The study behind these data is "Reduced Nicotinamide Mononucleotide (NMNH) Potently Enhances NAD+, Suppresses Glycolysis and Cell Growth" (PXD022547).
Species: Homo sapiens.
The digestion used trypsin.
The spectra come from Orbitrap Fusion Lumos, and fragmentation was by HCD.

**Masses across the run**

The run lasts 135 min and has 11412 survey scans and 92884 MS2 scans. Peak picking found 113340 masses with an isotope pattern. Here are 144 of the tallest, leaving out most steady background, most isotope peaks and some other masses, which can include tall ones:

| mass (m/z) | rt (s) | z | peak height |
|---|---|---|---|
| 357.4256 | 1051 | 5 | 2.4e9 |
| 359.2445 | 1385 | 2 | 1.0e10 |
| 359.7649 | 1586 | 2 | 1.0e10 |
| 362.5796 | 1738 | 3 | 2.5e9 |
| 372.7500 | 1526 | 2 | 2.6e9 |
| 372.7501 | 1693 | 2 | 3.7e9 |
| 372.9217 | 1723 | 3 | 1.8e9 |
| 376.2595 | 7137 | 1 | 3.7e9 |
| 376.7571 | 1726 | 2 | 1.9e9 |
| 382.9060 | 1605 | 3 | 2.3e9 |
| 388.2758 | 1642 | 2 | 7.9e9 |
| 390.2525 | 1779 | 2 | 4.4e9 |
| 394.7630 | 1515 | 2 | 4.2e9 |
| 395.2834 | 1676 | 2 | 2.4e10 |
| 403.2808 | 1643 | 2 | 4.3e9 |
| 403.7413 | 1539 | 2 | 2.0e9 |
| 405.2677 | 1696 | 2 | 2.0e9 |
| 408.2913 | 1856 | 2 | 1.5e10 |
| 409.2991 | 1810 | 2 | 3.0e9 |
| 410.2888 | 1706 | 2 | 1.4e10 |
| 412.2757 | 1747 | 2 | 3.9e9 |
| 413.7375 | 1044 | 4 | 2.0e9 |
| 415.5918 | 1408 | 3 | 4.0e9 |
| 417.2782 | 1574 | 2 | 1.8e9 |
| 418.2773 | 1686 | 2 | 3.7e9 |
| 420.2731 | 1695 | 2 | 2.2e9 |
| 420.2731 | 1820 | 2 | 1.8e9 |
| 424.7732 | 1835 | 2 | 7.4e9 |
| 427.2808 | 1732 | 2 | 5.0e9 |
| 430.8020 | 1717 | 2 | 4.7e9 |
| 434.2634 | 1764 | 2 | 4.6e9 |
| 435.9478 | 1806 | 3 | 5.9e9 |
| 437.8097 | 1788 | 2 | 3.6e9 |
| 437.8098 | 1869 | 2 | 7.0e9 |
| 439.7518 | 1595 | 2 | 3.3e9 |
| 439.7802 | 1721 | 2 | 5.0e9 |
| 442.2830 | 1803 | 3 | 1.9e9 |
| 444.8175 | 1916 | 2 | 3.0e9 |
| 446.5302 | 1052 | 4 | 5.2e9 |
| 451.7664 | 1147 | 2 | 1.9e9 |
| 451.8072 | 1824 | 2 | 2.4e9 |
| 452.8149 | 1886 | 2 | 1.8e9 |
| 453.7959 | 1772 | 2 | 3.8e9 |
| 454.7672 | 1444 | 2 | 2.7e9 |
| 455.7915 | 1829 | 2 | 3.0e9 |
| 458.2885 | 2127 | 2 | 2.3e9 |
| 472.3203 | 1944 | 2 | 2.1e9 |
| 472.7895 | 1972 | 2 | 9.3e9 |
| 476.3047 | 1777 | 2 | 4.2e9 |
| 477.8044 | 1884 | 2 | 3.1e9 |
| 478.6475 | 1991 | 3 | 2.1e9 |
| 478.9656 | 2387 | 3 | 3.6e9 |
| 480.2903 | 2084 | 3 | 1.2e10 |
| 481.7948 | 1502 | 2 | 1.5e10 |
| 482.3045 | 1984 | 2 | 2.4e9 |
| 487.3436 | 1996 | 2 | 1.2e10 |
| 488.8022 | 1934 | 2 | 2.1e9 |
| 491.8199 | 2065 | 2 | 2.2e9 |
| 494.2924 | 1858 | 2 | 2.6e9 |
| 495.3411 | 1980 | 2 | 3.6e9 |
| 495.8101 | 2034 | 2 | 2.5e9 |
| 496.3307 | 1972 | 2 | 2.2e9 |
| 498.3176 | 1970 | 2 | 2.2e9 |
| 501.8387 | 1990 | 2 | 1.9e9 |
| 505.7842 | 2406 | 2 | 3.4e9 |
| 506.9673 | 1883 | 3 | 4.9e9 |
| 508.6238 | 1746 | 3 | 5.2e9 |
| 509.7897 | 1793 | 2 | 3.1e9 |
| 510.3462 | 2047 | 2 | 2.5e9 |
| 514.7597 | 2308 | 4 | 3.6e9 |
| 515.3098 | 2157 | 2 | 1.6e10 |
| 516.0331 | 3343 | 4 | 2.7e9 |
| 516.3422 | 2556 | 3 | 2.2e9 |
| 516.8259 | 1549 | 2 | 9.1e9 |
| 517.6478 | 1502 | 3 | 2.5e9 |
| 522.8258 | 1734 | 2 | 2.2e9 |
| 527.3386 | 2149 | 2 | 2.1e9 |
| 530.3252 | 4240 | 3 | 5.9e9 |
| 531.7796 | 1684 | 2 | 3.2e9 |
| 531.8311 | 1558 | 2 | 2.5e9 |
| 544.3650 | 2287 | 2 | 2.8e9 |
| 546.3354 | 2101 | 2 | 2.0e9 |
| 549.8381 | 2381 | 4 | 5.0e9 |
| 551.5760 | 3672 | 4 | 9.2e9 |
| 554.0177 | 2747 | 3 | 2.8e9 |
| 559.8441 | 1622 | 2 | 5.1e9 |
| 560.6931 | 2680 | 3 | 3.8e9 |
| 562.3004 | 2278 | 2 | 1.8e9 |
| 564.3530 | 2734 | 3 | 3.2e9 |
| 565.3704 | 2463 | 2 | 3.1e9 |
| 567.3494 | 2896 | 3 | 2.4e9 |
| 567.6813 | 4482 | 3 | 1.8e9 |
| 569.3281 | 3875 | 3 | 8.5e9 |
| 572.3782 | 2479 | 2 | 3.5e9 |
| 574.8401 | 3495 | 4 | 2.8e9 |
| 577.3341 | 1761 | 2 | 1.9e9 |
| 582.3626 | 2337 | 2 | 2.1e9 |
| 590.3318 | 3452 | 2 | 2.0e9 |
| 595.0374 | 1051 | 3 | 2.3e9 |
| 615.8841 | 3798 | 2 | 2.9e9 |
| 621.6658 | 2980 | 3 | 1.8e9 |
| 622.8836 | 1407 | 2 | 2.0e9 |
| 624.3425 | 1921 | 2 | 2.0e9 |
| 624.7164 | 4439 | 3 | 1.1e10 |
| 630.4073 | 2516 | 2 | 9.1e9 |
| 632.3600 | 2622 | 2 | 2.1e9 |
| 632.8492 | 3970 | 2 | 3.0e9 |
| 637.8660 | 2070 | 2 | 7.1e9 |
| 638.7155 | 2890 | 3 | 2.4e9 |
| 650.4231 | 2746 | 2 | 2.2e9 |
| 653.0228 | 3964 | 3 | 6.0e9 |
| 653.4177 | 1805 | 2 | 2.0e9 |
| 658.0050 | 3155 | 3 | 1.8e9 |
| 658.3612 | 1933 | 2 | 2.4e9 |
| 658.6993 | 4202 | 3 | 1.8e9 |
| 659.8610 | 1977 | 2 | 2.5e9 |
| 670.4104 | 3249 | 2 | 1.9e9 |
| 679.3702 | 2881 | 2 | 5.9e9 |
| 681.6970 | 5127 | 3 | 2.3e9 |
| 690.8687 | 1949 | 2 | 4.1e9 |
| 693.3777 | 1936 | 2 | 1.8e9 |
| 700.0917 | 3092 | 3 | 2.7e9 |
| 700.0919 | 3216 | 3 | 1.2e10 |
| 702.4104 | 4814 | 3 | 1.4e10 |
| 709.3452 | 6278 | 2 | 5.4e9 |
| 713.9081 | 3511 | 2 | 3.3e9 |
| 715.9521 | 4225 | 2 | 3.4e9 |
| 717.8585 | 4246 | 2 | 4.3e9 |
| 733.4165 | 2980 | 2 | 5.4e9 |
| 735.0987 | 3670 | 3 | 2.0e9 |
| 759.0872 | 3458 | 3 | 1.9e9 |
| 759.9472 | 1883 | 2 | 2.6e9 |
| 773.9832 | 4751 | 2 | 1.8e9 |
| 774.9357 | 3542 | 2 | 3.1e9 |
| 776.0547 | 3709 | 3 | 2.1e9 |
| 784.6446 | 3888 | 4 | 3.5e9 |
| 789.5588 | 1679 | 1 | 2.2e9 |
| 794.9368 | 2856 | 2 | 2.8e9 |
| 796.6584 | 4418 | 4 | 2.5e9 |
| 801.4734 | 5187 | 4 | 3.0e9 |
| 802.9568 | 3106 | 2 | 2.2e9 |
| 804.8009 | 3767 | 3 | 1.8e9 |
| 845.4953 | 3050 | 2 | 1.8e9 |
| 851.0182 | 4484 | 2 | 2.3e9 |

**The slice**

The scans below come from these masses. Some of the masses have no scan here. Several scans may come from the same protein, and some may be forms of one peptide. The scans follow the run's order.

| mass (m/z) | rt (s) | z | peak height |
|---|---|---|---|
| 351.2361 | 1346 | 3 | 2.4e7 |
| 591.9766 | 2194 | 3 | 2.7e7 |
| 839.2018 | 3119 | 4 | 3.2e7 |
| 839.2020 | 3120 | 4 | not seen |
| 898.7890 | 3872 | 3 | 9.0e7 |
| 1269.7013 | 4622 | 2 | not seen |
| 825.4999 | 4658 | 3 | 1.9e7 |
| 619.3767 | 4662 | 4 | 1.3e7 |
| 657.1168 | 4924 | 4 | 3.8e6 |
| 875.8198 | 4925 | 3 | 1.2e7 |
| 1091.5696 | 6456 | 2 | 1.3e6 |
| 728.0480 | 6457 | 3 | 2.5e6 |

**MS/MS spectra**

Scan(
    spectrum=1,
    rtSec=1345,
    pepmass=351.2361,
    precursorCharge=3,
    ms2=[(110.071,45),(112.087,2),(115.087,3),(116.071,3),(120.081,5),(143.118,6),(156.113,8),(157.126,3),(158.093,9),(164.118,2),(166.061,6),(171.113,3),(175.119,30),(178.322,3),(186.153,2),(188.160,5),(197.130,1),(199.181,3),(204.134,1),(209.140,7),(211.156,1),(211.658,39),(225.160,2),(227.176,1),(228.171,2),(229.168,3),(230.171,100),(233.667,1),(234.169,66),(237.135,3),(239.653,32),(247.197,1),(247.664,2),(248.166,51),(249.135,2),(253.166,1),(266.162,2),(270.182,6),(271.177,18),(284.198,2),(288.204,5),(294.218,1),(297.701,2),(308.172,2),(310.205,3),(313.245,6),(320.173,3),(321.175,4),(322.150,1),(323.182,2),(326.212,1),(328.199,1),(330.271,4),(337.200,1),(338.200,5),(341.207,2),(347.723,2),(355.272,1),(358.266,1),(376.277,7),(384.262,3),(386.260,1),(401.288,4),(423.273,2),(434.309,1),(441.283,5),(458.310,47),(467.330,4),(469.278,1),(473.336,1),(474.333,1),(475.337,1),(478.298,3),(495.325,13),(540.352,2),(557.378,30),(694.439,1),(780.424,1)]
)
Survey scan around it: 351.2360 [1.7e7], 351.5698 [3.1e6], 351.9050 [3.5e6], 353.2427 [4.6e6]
Suggested sequence: K(tmt)HVGLLR (confidence 55%); else (tmt)-KHVGLLR (confidence 40%)
From: Double-strand break repair protein MRE11 (MRE11, P49959)
What each peak is (best match): 110.07 immonium H, 112.09 immonium R-17, 143.12 int GL-28, 158.09 y1-17, 171.11 int GL, 175.12 y1, 199.18 int LL-28, 209.14 int HV-28, 227.18 int LL, 230.17 cleaved tag, 237.14 int HV, 239.65 b2-17(2+), 248.17 b2(2+), 270.18 int VGL, 271.18 y2-17, 284.20 int GLL, 288.20 y2, 297.70 b3(2+), 326.21 b4(2+), 330.27 a1, 347.72 y6(2+), 384.26 y3-17, 401.29 y3, 441.28 y4-17, 458.31 y4, 467.33 a2, 478.30 b2-17, 495.33 b2, 540.35 y5-17, 557.38 y5, 694.44 y6

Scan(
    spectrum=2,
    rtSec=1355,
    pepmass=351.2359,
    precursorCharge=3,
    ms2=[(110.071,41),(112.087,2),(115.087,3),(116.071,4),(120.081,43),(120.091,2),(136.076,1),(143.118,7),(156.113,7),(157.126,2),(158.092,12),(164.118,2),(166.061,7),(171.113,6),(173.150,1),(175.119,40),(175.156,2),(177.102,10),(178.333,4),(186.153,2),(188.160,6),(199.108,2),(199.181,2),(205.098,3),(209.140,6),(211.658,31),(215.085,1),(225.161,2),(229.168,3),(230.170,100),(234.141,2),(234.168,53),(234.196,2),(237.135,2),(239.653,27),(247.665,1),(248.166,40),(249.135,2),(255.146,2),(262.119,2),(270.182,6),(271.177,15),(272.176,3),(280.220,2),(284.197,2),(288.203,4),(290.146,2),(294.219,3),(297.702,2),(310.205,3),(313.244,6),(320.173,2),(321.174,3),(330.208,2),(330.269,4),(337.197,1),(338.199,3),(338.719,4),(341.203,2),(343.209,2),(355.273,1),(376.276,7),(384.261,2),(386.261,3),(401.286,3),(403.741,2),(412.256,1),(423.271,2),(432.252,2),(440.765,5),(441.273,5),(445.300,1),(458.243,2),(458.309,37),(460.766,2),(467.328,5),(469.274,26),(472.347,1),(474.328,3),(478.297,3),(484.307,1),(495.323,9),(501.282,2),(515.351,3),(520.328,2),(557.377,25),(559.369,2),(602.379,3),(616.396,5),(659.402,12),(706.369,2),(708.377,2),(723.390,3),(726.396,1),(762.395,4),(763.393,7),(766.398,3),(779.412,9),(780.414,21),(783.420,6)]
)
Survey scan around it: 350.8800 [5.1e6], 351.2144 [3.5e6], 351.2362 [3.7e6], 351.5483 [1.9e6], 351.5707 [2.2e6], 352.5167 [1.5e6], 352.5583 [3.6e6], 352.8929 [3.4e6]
Suggested sequence: K(tmt)HVGLLR (confidence 60%)
From: Double-strand break repair protein MRE11 (MRE11, P49959), if the peptide is right
What each peak is: 110.07 immonium H, 112.09 immonium R-17, 158.09 y1-17, 175.12 y1, 230.17 cleaved tag, 239.65 b2-17(2+), 248.17 b2(2+), 270.18 int VGL, 271.18 y2-17, 284.20 int GLL, 288.20 y2, 297.70 b3(2+), 330.27 a1, 384.26 y3-17, 401.29 y3, 458.31 y4, 467.33 a2, 478.30 b2-17, 495.32 b2, 557.38 y5

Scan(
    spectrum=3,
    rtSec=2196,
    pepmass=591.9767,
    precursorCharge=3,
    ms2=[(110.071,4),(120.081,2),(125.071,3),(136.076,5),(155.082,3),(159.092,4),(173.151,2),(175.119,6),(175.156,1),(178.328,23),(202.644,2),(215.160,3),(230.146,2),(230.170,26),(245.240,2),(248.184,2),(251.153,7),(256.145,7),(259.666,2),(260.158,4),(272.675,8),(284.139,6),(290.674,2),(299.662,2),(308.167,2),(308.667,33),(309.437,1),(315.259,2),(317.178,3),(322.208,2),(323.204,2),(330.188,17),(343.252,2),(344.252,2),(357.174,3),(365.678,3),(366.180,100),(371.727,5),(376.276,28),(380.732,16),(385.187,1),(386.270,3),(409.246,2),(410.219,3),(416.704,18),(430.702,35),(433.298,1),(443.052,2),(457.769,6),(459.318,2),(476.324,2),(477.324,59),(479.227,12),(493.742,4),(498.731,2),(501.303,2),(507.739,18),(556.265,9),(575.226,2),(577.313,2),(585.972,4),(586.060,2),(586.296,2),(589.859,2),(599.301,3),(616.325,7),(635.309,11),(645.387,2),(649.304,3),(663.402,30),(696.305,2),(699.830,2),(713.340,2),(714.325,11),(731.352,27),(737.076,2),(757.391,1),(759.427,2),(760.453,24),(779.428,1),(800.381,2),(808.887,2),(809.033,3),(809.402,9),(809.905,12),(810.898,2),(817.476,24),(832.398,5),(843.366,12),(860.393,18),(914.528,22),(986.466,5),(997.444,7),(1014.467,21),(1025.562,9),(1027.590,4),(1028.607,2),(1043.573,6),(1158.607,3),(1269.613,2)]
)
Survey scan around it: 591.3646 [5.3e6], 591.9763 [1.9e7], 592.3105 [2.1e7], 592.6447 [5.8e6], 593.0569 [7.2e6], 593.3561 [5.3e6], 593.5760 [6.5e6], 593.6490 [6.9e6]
Suggested sequence: (tmt)-RDDDEPGPWTK(tmt) (confidence 99%)
From: E3 ubiquitin-protein ligase UHRF1 (UHRF1, Q96T88)
What each peak is: 155.08 int PG, 159.09 immonium W, 230.17 cleaved tag, 251.15 b2(2+), 256.15 int PW-28, 284.14 int PW, 299.66 b3-18(2+), 308.67 b3(2+), 323.20 y3-18(2+), 357.17 b4-18(2+), 366.18 b4(2+), 371.73 y4-18(2+), 376.28 y1, 380.73 y4(2+), 385.19 int PWT, 386.27 b1, 409.25 y5(2+), 430.70 b5(2+), 457.77 y6(2+), 459.32 y2-18, 477.32 y2, 479.23 b6(2+), 498.73 b7-18(2+), 501.30 b2, 507.74 b7(2+), 556.27 b8(2+), 585.97 prec-18(3+), 586.30 prec-17(3+), 599.30 b3-17, 616.33 b3, 645.39 y3-18, 649.30 b9(2+), 663.40 y3, 699.83 b10(2+), 713.34 b4-18, 714.33 b4-17, 731.35 b4, 760.45 y4, 817.48 y5, 832.40 a5, 843.37 b5-17, 860.39 b5, 914.53 y6, 997.44 b7-17, 1014.47 b7, 1025.56 y7-18, 1043.57 y7, 1158.61 y8

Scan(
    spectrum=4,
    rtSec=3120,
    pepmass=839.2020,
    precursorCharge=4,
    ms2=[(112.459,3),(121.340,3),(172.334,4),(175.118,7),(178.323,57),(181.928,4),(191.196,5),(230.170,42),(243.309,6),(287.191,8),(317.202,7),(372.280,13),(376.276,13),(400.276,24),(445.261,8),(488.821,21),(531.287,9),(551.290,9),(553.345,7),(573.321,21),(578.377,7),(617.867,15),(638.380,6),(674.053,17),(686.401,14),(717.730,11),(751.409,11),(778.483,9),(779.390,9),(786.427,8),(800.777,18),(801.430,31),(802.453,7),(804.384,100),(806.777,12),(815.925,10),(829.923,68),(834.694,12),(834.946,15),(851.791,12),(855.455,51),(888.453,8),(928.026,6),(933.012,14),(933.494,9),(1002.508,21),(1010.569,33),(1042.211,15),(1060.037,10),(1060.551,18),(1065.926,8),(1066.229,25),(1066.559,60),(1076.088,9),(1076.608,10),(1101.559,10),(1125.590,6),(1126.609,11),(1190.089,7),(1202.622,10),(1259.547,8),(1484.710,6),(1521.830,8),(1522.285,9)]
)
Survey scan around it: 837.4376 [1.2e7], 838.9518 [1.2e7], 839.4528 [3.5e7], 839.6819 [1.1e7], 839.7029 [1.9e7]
Suggested sequence: (tmt)-SQQLDSNVTMPK(tmt)SEDEEGWK(tmt)K(tmt) via the M+1 peak (confidence 99%)
From: Gem-associated protein 2 (GEMIN2, O14893)
What each peak is: 230.17 cleaved tag, 317.20 b1, 376.28 y1, 445.26 b2, 488.82 y4(2+), 553.35 y5(2+), 573.32 b3, 617.87 y6(2+), 674.05 y11(3+), 686.40 b4, 717.73 y12(3+), 751.41 y13(3+), 801.43 b5, 834.69 prec-17(4+), 834.95 prec-17(4+) 13C, 888.45 b6, 1002.51 b7, 1010.57 y11(2+), 1060.04 b15(2+), 1076.09 y12(2+), 1101.56 b8, 1126.61 y13(2+), 1202.62 b9

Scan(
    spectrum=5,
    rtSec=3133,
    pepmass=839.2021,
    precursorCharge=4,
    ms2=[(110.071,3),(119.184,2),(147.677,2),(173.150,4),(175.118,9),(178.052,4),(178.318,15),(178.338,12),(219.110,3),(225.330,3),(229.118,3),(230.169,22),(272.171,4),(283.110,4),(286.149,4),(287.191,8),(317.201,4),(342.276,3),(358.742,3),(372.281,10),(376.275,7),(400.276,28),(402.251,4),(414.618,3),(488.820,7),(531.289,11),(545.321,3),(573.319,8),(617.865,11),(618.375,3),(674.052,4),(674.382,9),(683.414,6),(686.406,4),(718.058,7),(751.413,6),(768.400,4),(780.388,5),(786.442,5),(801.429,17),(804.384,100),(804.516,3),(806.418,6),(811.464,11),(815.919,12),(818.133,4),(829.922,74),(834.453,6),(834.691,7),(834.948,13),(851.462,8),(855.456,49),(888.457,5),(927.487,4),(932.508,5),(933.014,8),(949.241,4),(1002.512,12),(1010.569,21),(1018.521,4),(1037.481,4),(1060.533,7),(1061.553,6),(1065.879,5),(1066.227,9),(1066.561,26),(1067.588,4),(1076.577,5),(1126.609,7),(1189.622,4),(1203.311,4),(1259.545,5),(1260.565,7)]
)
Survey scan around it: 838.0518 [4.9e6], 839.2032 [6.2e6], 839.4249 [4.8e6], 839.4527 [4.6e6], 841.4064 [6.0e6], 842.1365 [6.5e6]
Suggested sequence: (tmt)-SQQLDSNVTMPK(tmt)SEDEEGWK(tmt)K(tmt) via the M+1 peak (confidence 99%)
From: Gem-associated protein 2 (GEMIN2, O14893)
What each peak is: 230.17 cleaved tag, 317.20 b1, 376.28 y1, 488.82 y4(2+), 545.32 a3, 573.32 b3, 617.87 y6(2+), 674.05 y11(3+), 674.38 y11(3+) 13C, 686.41 b4, 751.41 y13(3+), 801.43 b5, 834.45 prec-18(4+), 834.69 prec-17(4+), 834.95 prec-17(4+) 13C, 851.46 y16(3+), 888.46 b6, 927.49 y18(3+), 1002.51 b7, 1010.57 y11(2+), 1067.59 y12-17(2+), 1126.61 y13(2+)

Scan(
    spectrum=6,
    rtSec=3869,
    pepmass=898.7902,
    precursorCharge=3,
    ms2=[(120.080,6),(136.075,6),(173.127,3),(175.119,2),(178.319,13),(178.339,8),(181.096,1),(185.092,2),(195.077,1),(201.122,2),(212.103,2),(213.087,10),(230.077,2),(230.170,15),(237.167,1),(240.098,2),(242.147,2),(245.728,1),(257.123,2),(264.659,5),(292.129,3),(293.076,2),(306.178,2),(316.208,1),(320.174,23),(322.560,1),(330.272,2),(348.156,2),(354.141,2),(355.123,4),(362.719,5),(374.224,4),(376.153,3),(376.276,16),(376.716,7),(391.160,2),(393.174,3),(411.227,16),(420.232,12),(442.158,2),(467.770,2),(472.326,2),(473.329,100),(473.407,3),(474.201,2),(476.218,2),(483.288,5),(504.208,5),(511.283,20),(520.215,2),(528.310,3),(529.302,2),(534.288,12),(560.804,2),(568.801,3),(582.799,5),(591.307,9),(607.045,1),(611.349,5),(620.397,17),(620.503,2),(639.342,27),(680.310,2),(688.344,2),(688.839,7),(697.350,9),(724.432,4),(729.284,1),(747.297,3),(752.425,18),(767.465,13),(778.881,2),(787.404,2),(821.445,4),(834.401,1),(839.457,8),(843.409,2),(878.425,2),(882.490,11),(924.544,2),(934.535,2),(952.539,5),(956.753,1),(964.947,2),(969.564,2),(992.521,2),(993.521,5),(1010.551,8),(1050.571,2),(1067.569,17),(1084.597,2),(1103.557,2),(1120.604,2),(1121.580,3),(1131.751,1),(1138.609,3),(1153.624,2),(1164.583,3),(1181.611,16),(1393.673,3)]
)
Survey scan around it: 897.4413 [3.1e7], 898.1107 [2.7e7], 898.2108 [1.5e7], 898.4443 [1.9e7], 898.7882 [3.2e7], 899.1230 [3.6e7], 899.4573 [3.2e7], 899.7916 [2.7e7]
Suggested sequence: (tmt)-GSHQISLDNPDYQQDFFPK(tmt) (confidence 99%)
From: Epidermal growth factor receptor (EGFR, P00533)
What each peak is: 120.08 immonium F, 136.08 immonium Y, 173.13 int IS-28, 185.09 int PD-28, 201.12 int IS, 212.10 int NP, 213.09 int PD, 230.08 int DN, 230.17 cleaved tag, 237.17 y2(2+), 257.12 int QQ, 292.13 int YQ, 320.17 b4(2+), 374.22 b2, 376.15 int PDY, 376.28 y1, 376.72 b5(2+), 391.16 int QDF, 411.23 b6-18(2+), 420.23 b6(2+), 442.16 int DNPD, 467.77 b7-18(2+), 473.33 y2, 483.29 a3, 504.21 int PDYQ, 511.28 b3, 534.29 b8(2+), 560.80 y7-18(2+), 582.80 b9-17(2+), 591.31 b9(2+), 611.35 a4, 620.40 y3, 639.34 b4, 688.34 b11-18(2+), 688.84 b11-17(2+), 697.35 b11(2+), 724.43 a5, 747.30 int PDYQQD, 752.43 b5, 767.47 y4, 778.88 b12(2+), 821.45 b6-18, 834.40 b13-17(2+), 839.46 b6, 882.49 y5, 924.54 a7, 934.54 b7-18, 952.54 b7, 993.52 y6-17, 1010.55 y6, 1067.57 b8, 1120.60 y7-18, 1121.58 y7-17, 1138.61 y7, 1153.62 a9, 1164.58 b9-17, 1181.61 b9

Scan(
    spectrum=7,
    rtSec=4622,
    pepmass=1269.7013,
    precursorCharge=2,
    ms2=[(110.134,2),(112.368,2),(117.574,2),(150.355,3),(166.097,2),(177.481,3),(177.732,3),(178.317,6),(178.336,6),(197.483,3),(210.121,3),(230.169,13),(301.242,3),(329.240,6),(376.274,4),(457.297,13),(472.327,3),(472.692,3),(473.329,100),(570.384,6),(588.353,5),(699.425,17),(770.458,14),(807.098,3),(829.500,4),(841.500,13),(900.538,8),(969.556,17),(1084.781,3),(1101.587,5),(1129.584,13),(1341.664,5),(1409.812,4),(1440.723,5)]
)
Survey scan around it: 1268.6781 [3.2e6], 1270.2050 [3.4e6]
Suggested sequence: (tmt)-VQIEAAQC(cam)PDVVVAQIDPK(tmt) (confidence 99%)
From: Gem-associated protein 2 (GEMIN2, O14893)
What each peak is: 230.17 cleaved tag, 301.24 a1, 329.24 b1, 376.27 y1, 457.30 b2, 473.33 y2, 570.38 b3, 588.35 y3, 699.43 b4, 770.46 b5, 829.50 y5, 841.50 b6, 900.54 y6, 969.56 b7, 1101.59 a8, 1129.58 b8, 1341.66 b10, 1409.81 y11, 1440.72 b11

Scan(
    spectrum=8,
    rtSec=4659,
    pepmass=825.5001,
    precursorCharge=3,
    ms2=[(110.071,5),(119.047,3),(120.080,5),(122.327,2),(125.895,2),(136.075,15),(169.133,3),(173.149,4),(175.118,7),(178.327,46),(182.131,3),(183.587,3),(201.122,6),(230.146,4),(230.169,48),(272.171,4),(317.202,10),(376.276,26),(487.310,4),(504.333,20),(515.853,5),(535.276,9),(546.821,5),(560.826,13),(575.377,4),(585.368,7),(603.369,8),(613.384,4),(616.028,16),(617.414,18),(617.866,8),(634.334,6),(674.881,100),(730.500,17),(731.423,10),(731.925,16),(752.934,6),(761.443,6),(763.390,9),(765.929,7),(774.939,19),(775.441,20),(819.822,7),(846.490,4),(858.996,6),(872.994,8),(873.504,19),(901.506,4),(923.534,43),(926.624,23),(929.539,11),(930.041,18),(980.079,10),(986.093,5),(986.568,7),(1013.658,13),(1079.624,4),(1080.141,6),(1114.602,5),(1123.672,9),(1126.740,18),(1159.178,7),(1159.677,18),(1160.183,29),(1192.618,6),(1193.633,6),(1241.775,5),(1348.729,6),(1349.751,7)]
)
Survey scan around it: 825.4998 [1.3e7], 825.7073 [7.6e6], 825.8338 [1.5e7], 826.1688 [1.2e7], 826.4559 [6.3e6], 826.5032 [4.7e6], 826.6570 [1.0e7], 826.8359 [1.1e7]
Suggested sequence: (tmt)-SMSVEK(tmt)IDISPVLLQK(tmt) (confidence 99%)
From: Double-strand break repair protein MRE11 (MRE11, P49959)
What each peak is: 201.12 int IS, 230.17 cleaved tag, 317.20 b1, 376.28 y1, 487.31 y2-17, 504.33 y2, 535.28 b3, 560.83 b6(2+), 617.41 y3, 634.33 b4, 674.88 b8(2+), 730.50 y4, 731.42 b9(2+), 731.93 b9(2+) 13C, 763.39 b5, 765.93 b10-18(2+), 774.94 b10(2+), 775.44 b10(2+) 13C, 819.82 prec-17(3+), 872.99 b12(2+), 926.62 y6, 929.54 b13(2+), 930.04 b13(2+) 13C, 986.09 b14(2+), 1013.66 y7, 1126.74 y8, 1241.78 y9

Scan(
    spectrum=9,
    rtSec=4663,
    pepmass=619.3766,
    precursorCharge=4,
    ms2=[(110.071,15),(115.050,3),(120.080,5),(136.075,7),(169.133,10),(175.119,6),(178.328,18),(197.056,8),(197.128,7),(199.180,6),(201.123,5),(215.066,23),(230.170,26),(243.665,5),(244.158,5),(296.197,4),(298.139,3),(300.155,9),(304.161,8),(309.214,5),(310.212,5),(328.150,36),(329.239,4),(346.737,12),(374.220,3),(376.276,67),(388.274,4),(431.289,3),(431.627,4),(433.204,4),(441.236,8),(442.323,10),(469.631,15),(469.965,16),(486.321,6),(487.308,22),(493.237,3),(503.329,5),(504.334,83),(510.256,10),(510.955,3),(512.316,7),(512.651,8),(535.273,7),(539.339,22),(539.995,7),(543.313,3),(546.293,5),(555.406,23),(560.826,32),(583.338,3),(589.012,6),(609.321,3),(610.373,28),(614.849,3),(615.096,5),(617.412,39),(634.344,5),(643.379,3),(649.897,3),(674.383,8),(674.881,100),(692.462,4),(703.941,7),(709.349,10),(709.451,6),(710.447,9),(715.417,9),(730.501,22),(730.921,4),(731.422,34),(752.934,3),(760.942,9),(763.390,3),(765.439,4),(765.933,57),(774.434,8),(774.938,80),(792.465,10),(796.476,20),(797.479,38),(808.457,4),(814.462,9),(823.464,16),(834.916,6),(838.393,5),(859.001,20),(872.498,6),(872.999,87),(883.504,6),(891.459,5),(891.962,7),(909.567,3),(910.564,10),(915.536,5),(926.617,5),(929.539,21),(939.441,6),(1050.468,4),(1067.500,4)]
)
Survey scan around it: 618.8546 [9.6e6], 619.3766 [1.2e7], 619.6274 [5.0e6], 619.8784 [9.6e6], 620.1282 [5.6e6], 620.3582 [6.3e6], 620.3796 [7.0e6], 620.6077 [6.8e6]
The same neutral mass as scan 8, in a different charge state and at about the same time. The peaks in common include scan 8's b10(2+), b12(2+), b13(2+), y1, y2, y3, y4 and y6.
Suggested sequence: (tmt)-SMSVEK(tmt)IDISPVLLQK(tmt) (confidence 99%)
From: Double-strand break repair protein MRE11 (MRE11, P49959)
What each peak is: 169.13 int PV-28, 197.13 int PV, 201.12 int IS, 230.17 cleaved tag, 244.16 y2-17(2+), 309.21 y3(2+), 310.21 int PVL, 376.28 y1, 486.32 y2-18, 487.31 y2-17, 504.33 y2, 535.27 b3, 560.83 b6(2+), 617.41 y3, 634.34 b4, 674.88 b8(2+), 715.42 int EK(tmt)ID, 730.50 y4, 731.42 b9(2+), 763.39 b5, 765.93 b10-18(2+), 774.94 b10(2+), 814.46 b11-18(2+), 823.46 b11(2+), 873.00 b12(2+), 926.62 y6, 929.54 b13(2+)

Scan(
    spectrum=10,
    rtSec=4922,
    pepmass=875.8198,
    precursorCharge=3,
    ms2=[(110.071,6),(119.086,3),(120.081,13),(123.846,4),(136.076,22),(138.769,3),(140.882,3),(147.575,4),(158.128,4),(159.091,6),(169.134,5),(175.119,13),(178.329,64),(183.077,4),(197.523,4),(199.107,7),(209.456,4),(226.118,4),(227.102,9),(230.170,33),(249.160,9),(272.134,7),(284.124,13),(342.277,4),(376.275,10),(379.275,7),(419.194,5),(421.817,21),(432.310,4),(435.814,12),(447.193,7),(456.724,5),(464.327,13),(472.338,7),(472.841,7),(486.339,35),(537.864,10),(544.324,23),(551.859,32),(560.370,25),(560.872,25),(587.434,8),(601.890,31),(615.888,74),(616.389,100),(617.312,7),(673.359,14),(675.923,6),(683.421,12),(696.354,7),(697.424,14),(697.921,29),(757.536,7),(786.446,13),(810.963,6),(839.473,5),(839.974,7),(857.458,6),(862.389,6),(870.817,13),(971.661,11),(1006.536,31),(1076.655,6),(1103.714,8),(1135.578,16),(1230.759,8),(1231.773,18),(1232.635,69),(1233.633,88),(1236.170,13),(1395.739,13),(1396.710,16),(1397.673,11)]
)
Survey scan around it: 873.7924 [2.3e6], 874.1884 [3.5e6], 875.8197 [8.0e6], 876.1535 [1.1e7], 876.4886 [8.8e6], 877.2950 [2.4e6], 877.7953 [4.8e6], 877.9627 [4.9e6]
Suggested sequence: (tmt)-K(tmt)LGLTMQYPEGYLEALANR (confidence 99%)
From: E3 ubiquitin-protein ligase UHRF1 (UHRF1, Q96T88)
What each peak is: 136.08 immonium Y, 175.12 y1, 230.17 cleaved tag, 272.13 y2-17, 284.12 int PEG, 379.28 b3(2+), 435.81 b4(2+), 486.34 b5(2+), 544.32 y5, 551.86 b6(2+), 587.43 b1, 615.89 b7(2+), 616.39 b7(2+) 13C, 673.36 y6, 697.42 b8(2+), 757.54 b3, 786.45 y7, 971.66 b5, 1006.54 y9, 1135.58 y10, 1230.76 b7, 1232.64 y11, 1233.63 y11 13C

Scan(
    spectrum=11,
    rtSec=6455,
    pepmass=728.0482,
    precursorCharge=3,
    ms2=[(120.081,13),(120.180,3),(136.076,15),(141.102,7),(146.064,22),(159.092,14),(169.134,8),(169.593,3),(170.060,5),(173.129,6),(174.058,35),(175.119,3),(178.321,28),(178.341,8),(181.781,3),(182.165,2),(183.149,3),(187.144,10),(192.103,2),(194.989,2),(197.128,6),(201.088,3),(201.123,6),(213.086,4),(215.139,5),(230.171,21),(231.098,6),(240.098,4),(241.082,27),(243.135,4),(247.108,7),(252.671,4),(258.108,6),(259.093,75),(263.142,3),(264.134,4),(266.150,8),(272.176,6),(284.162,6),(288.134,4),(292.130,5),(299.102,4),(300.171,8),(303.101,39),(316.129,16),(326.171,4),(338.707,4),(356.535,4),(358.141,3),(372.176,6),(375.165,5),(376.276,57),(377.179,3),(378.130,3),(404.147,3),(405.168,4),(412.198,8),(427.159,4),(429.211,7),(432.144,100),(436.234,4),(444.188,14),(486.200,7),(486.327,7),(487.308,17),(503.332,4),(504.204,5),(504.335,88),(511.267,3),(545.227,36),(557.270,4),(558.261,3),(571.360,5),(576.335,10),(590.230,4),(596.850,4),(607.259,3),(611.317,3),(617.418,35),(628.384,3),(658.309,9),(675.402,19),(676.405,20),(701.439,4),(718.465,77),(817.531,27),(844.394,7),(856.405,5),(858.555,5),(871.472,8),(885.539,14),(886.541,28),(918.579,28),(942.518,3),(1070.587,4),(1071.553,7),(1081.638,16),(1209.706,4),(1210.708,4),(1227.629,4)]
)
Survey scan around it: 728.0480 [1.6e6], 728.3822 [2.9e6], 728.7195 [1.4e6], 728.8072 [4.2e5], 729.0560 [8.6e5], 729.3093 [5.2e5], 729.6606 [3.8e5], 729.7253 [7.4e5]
Suggested sequence: (ac)-MEELIWEQYTVTLQK(tmt) (confidence 99%)
From: Tight junction protein 2 (TJP2, Q9UDY2)
What each peak is: 136.08 immonium Y, 146.06 a1, 159.09 immonium W, 173.13 int TV-28, 174.06 b1, 187.14 int TL-28, 197.13 int TL-18, 201.12 int TV, 215.14 int TL, 230.17 cleaved tag, 231.10 int EE-28, 240.10 int EQ-18, 241.08 int EE-18, 243.14 int EL, 252.67 y2(2+), 258.11 int EQ, 259.09 int EE, 264.13 int QY-28, 272.18 int IW-28, 288.13 int WE-28, 292.13 int QY, 300.17 int IW, 303.10 b2, 316.13 int WE, 372.18 int EEL, 376.28 y1, 404.15 a3, 429.21 int IWE, 432.14 b3, 444.19 int WEQ, 486.33 y2-18, 487.31 y2-17, 504.34 y2, 545.23 b4, 557.27 int IWEQ, 617.42 y3, 658.31 b5, 701.44 y4-17, 718.47 y4, 817.53 y5, 844.39 b6, 918.58 y6, 1081.64 y7, 1209.71 y8, 1210.71 y8 13C

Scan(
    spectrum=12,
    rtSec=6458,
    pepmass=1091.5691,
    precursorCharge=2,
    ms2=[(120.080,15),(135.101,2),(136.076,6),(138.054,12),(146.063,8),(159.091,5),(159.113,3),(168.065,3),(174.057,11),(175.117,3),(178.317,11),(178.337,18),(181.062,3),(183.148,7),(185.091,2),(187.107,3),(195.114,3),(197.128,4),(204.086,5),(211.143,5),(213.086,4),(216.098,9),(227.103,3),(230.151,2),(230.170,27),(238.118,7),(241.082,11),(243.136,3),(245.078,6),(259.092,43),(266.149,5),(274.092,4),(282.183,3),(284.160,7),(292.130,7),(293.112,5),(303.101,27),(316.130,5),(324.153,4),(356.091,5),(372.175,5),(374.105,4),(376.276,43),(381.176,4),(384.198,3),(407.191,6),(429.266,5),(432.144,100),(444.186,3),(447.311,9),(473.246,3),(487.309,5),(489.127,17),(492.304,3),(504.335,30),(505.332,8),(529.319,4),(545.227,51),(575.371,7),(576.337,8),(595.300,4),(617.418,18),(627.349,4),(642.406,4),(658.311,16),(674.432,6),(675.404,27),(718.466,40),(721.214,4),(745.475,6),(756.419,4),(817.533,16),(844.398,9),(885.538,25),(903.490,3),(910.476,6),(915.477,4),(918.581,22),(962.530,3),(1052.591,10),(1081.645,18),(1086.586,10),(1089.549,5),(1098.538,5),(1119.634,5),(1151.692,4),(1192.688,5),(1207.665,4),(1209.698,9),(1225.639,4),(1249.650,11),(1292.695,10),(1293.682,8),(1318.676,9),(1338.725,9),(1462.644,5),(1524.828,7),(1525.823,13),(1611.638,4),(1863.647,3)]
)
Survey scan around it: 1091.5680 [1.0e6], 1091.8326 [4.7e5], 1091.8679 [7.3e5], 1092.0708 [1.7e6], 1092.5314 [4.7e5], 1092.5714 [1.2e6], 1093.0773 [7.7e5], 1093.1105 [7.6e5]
Same neutral mass as scan 11, at another charge and at about the same time. The peaks in common include that scan's y1, y2, y3, y4, y5, y6, y7 and y8.
Suggested sequence: (ac)-MEELIWEQYTVTLQK(tmt) (confidence 99%)
From: Tight junction protein 2 (TJP2, Q9UDY2)
What each peak is: 136.08 immonium Y, 146.06 a1, 159.09 immonium W, 174.06 b1, 230.17 cleaved tag, 241.08 int EE-18, 243.14 int EL, 259.09 int EE, 292.13 int QY, 303.10 b2, 316.13 int WE, 372.18 int EEL, 376.28 y1, 432.14 b3, 444.19 int WEQ, 487.31 y2-17, 504.34 y2, 545.23 b4, 617.42 y3, 658.31 b5, 718.47 y4, 817.53 y5, 844.40 b6, 918.58 y6, 1081.65 y7, 1209.70 y8, 1524.83 y10, 1525.82 y10 13C

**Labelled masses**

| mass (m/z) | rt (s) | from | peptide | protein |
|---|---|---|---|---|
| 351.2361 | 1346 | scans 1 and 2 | K(tmt)HVGLLR (uncertain) | MRE11, if the peptide is right |
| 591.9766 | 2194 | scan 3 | (tmt)-RDDDEPGPWTK(tmt) | UHRF1 |
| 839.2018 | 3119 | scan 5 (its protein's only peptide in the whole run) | (tmt)-SQQLDSNVTMPK(tmt)SEDEEGWK(tmt)K(tmt) via the M+1 peak | GEMIN2 (rests on one peptide) |
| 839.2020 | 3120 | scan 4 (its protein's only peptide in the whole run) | (tmt)-SQQLDSNVTMPK(tmt)SEDEEGWK(tmt)K(tmt) via the M+1 peak | GEMIN2 (rests on one peptide) |
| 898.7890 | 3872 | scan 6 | (tmt)-GSHQISLDNPDYQQDFFPK(tmt) | EGFR |
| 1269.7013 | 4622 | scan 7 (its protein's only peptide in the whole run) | (tmt)-VQIEAAQC(cam)PDVVVAQIDPK(tmt) | GEMIN2 (rests on one peptide) |
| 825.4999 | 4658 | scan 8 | (tmt)-SMSVEK(tmt)IDISPVLLQK(tmt) | MRE11 |
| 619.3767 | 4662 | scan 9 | (tmt)-SMSVEK(tmt)IDISPVLLQK(tmt) | MRE11 |
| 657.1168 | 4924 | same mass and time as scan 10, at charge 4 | (tmt)-K(tmt)LGLTMQYPEGYLEALANR | UHRF1 |
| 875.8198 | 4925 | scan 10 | (tmt)-K(tmt)LGLTMQYPEGYLEALANR | UHRF1 |
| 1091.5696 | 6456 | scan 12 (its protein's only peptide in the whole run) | (ac)-MEELIWEQYTVTLQK(tmt) | TJP2 (rests on one peptide) |
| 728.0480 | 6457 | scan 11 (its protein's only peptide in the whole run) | (ac)-MEELIWEQYTVTLQK(tmt) | TJP2 (rests on one peptide) |

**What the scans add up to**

- Scans 1, 8 and 9: 2 peptides of Double-strand break repair protein MRE11 (MRE11, P49959). These scans cover residues 156-171 and 282-288 of its 708 residues. Scan 2 may belong here too.
- Scans 3 and 10: 2 peptides of E3 ubiquitin-protein ligase UHRF1 (UHRF1, Q96T88). These scans cover residues 582-592 and 600-618 of its 793 residues.
- Scans 4, 5 and 7: 2 peptides of Gem-associated protein 2 (GEMIN2, O14893). These scans cover residues 56-74 and 126-146 of its 280 residues.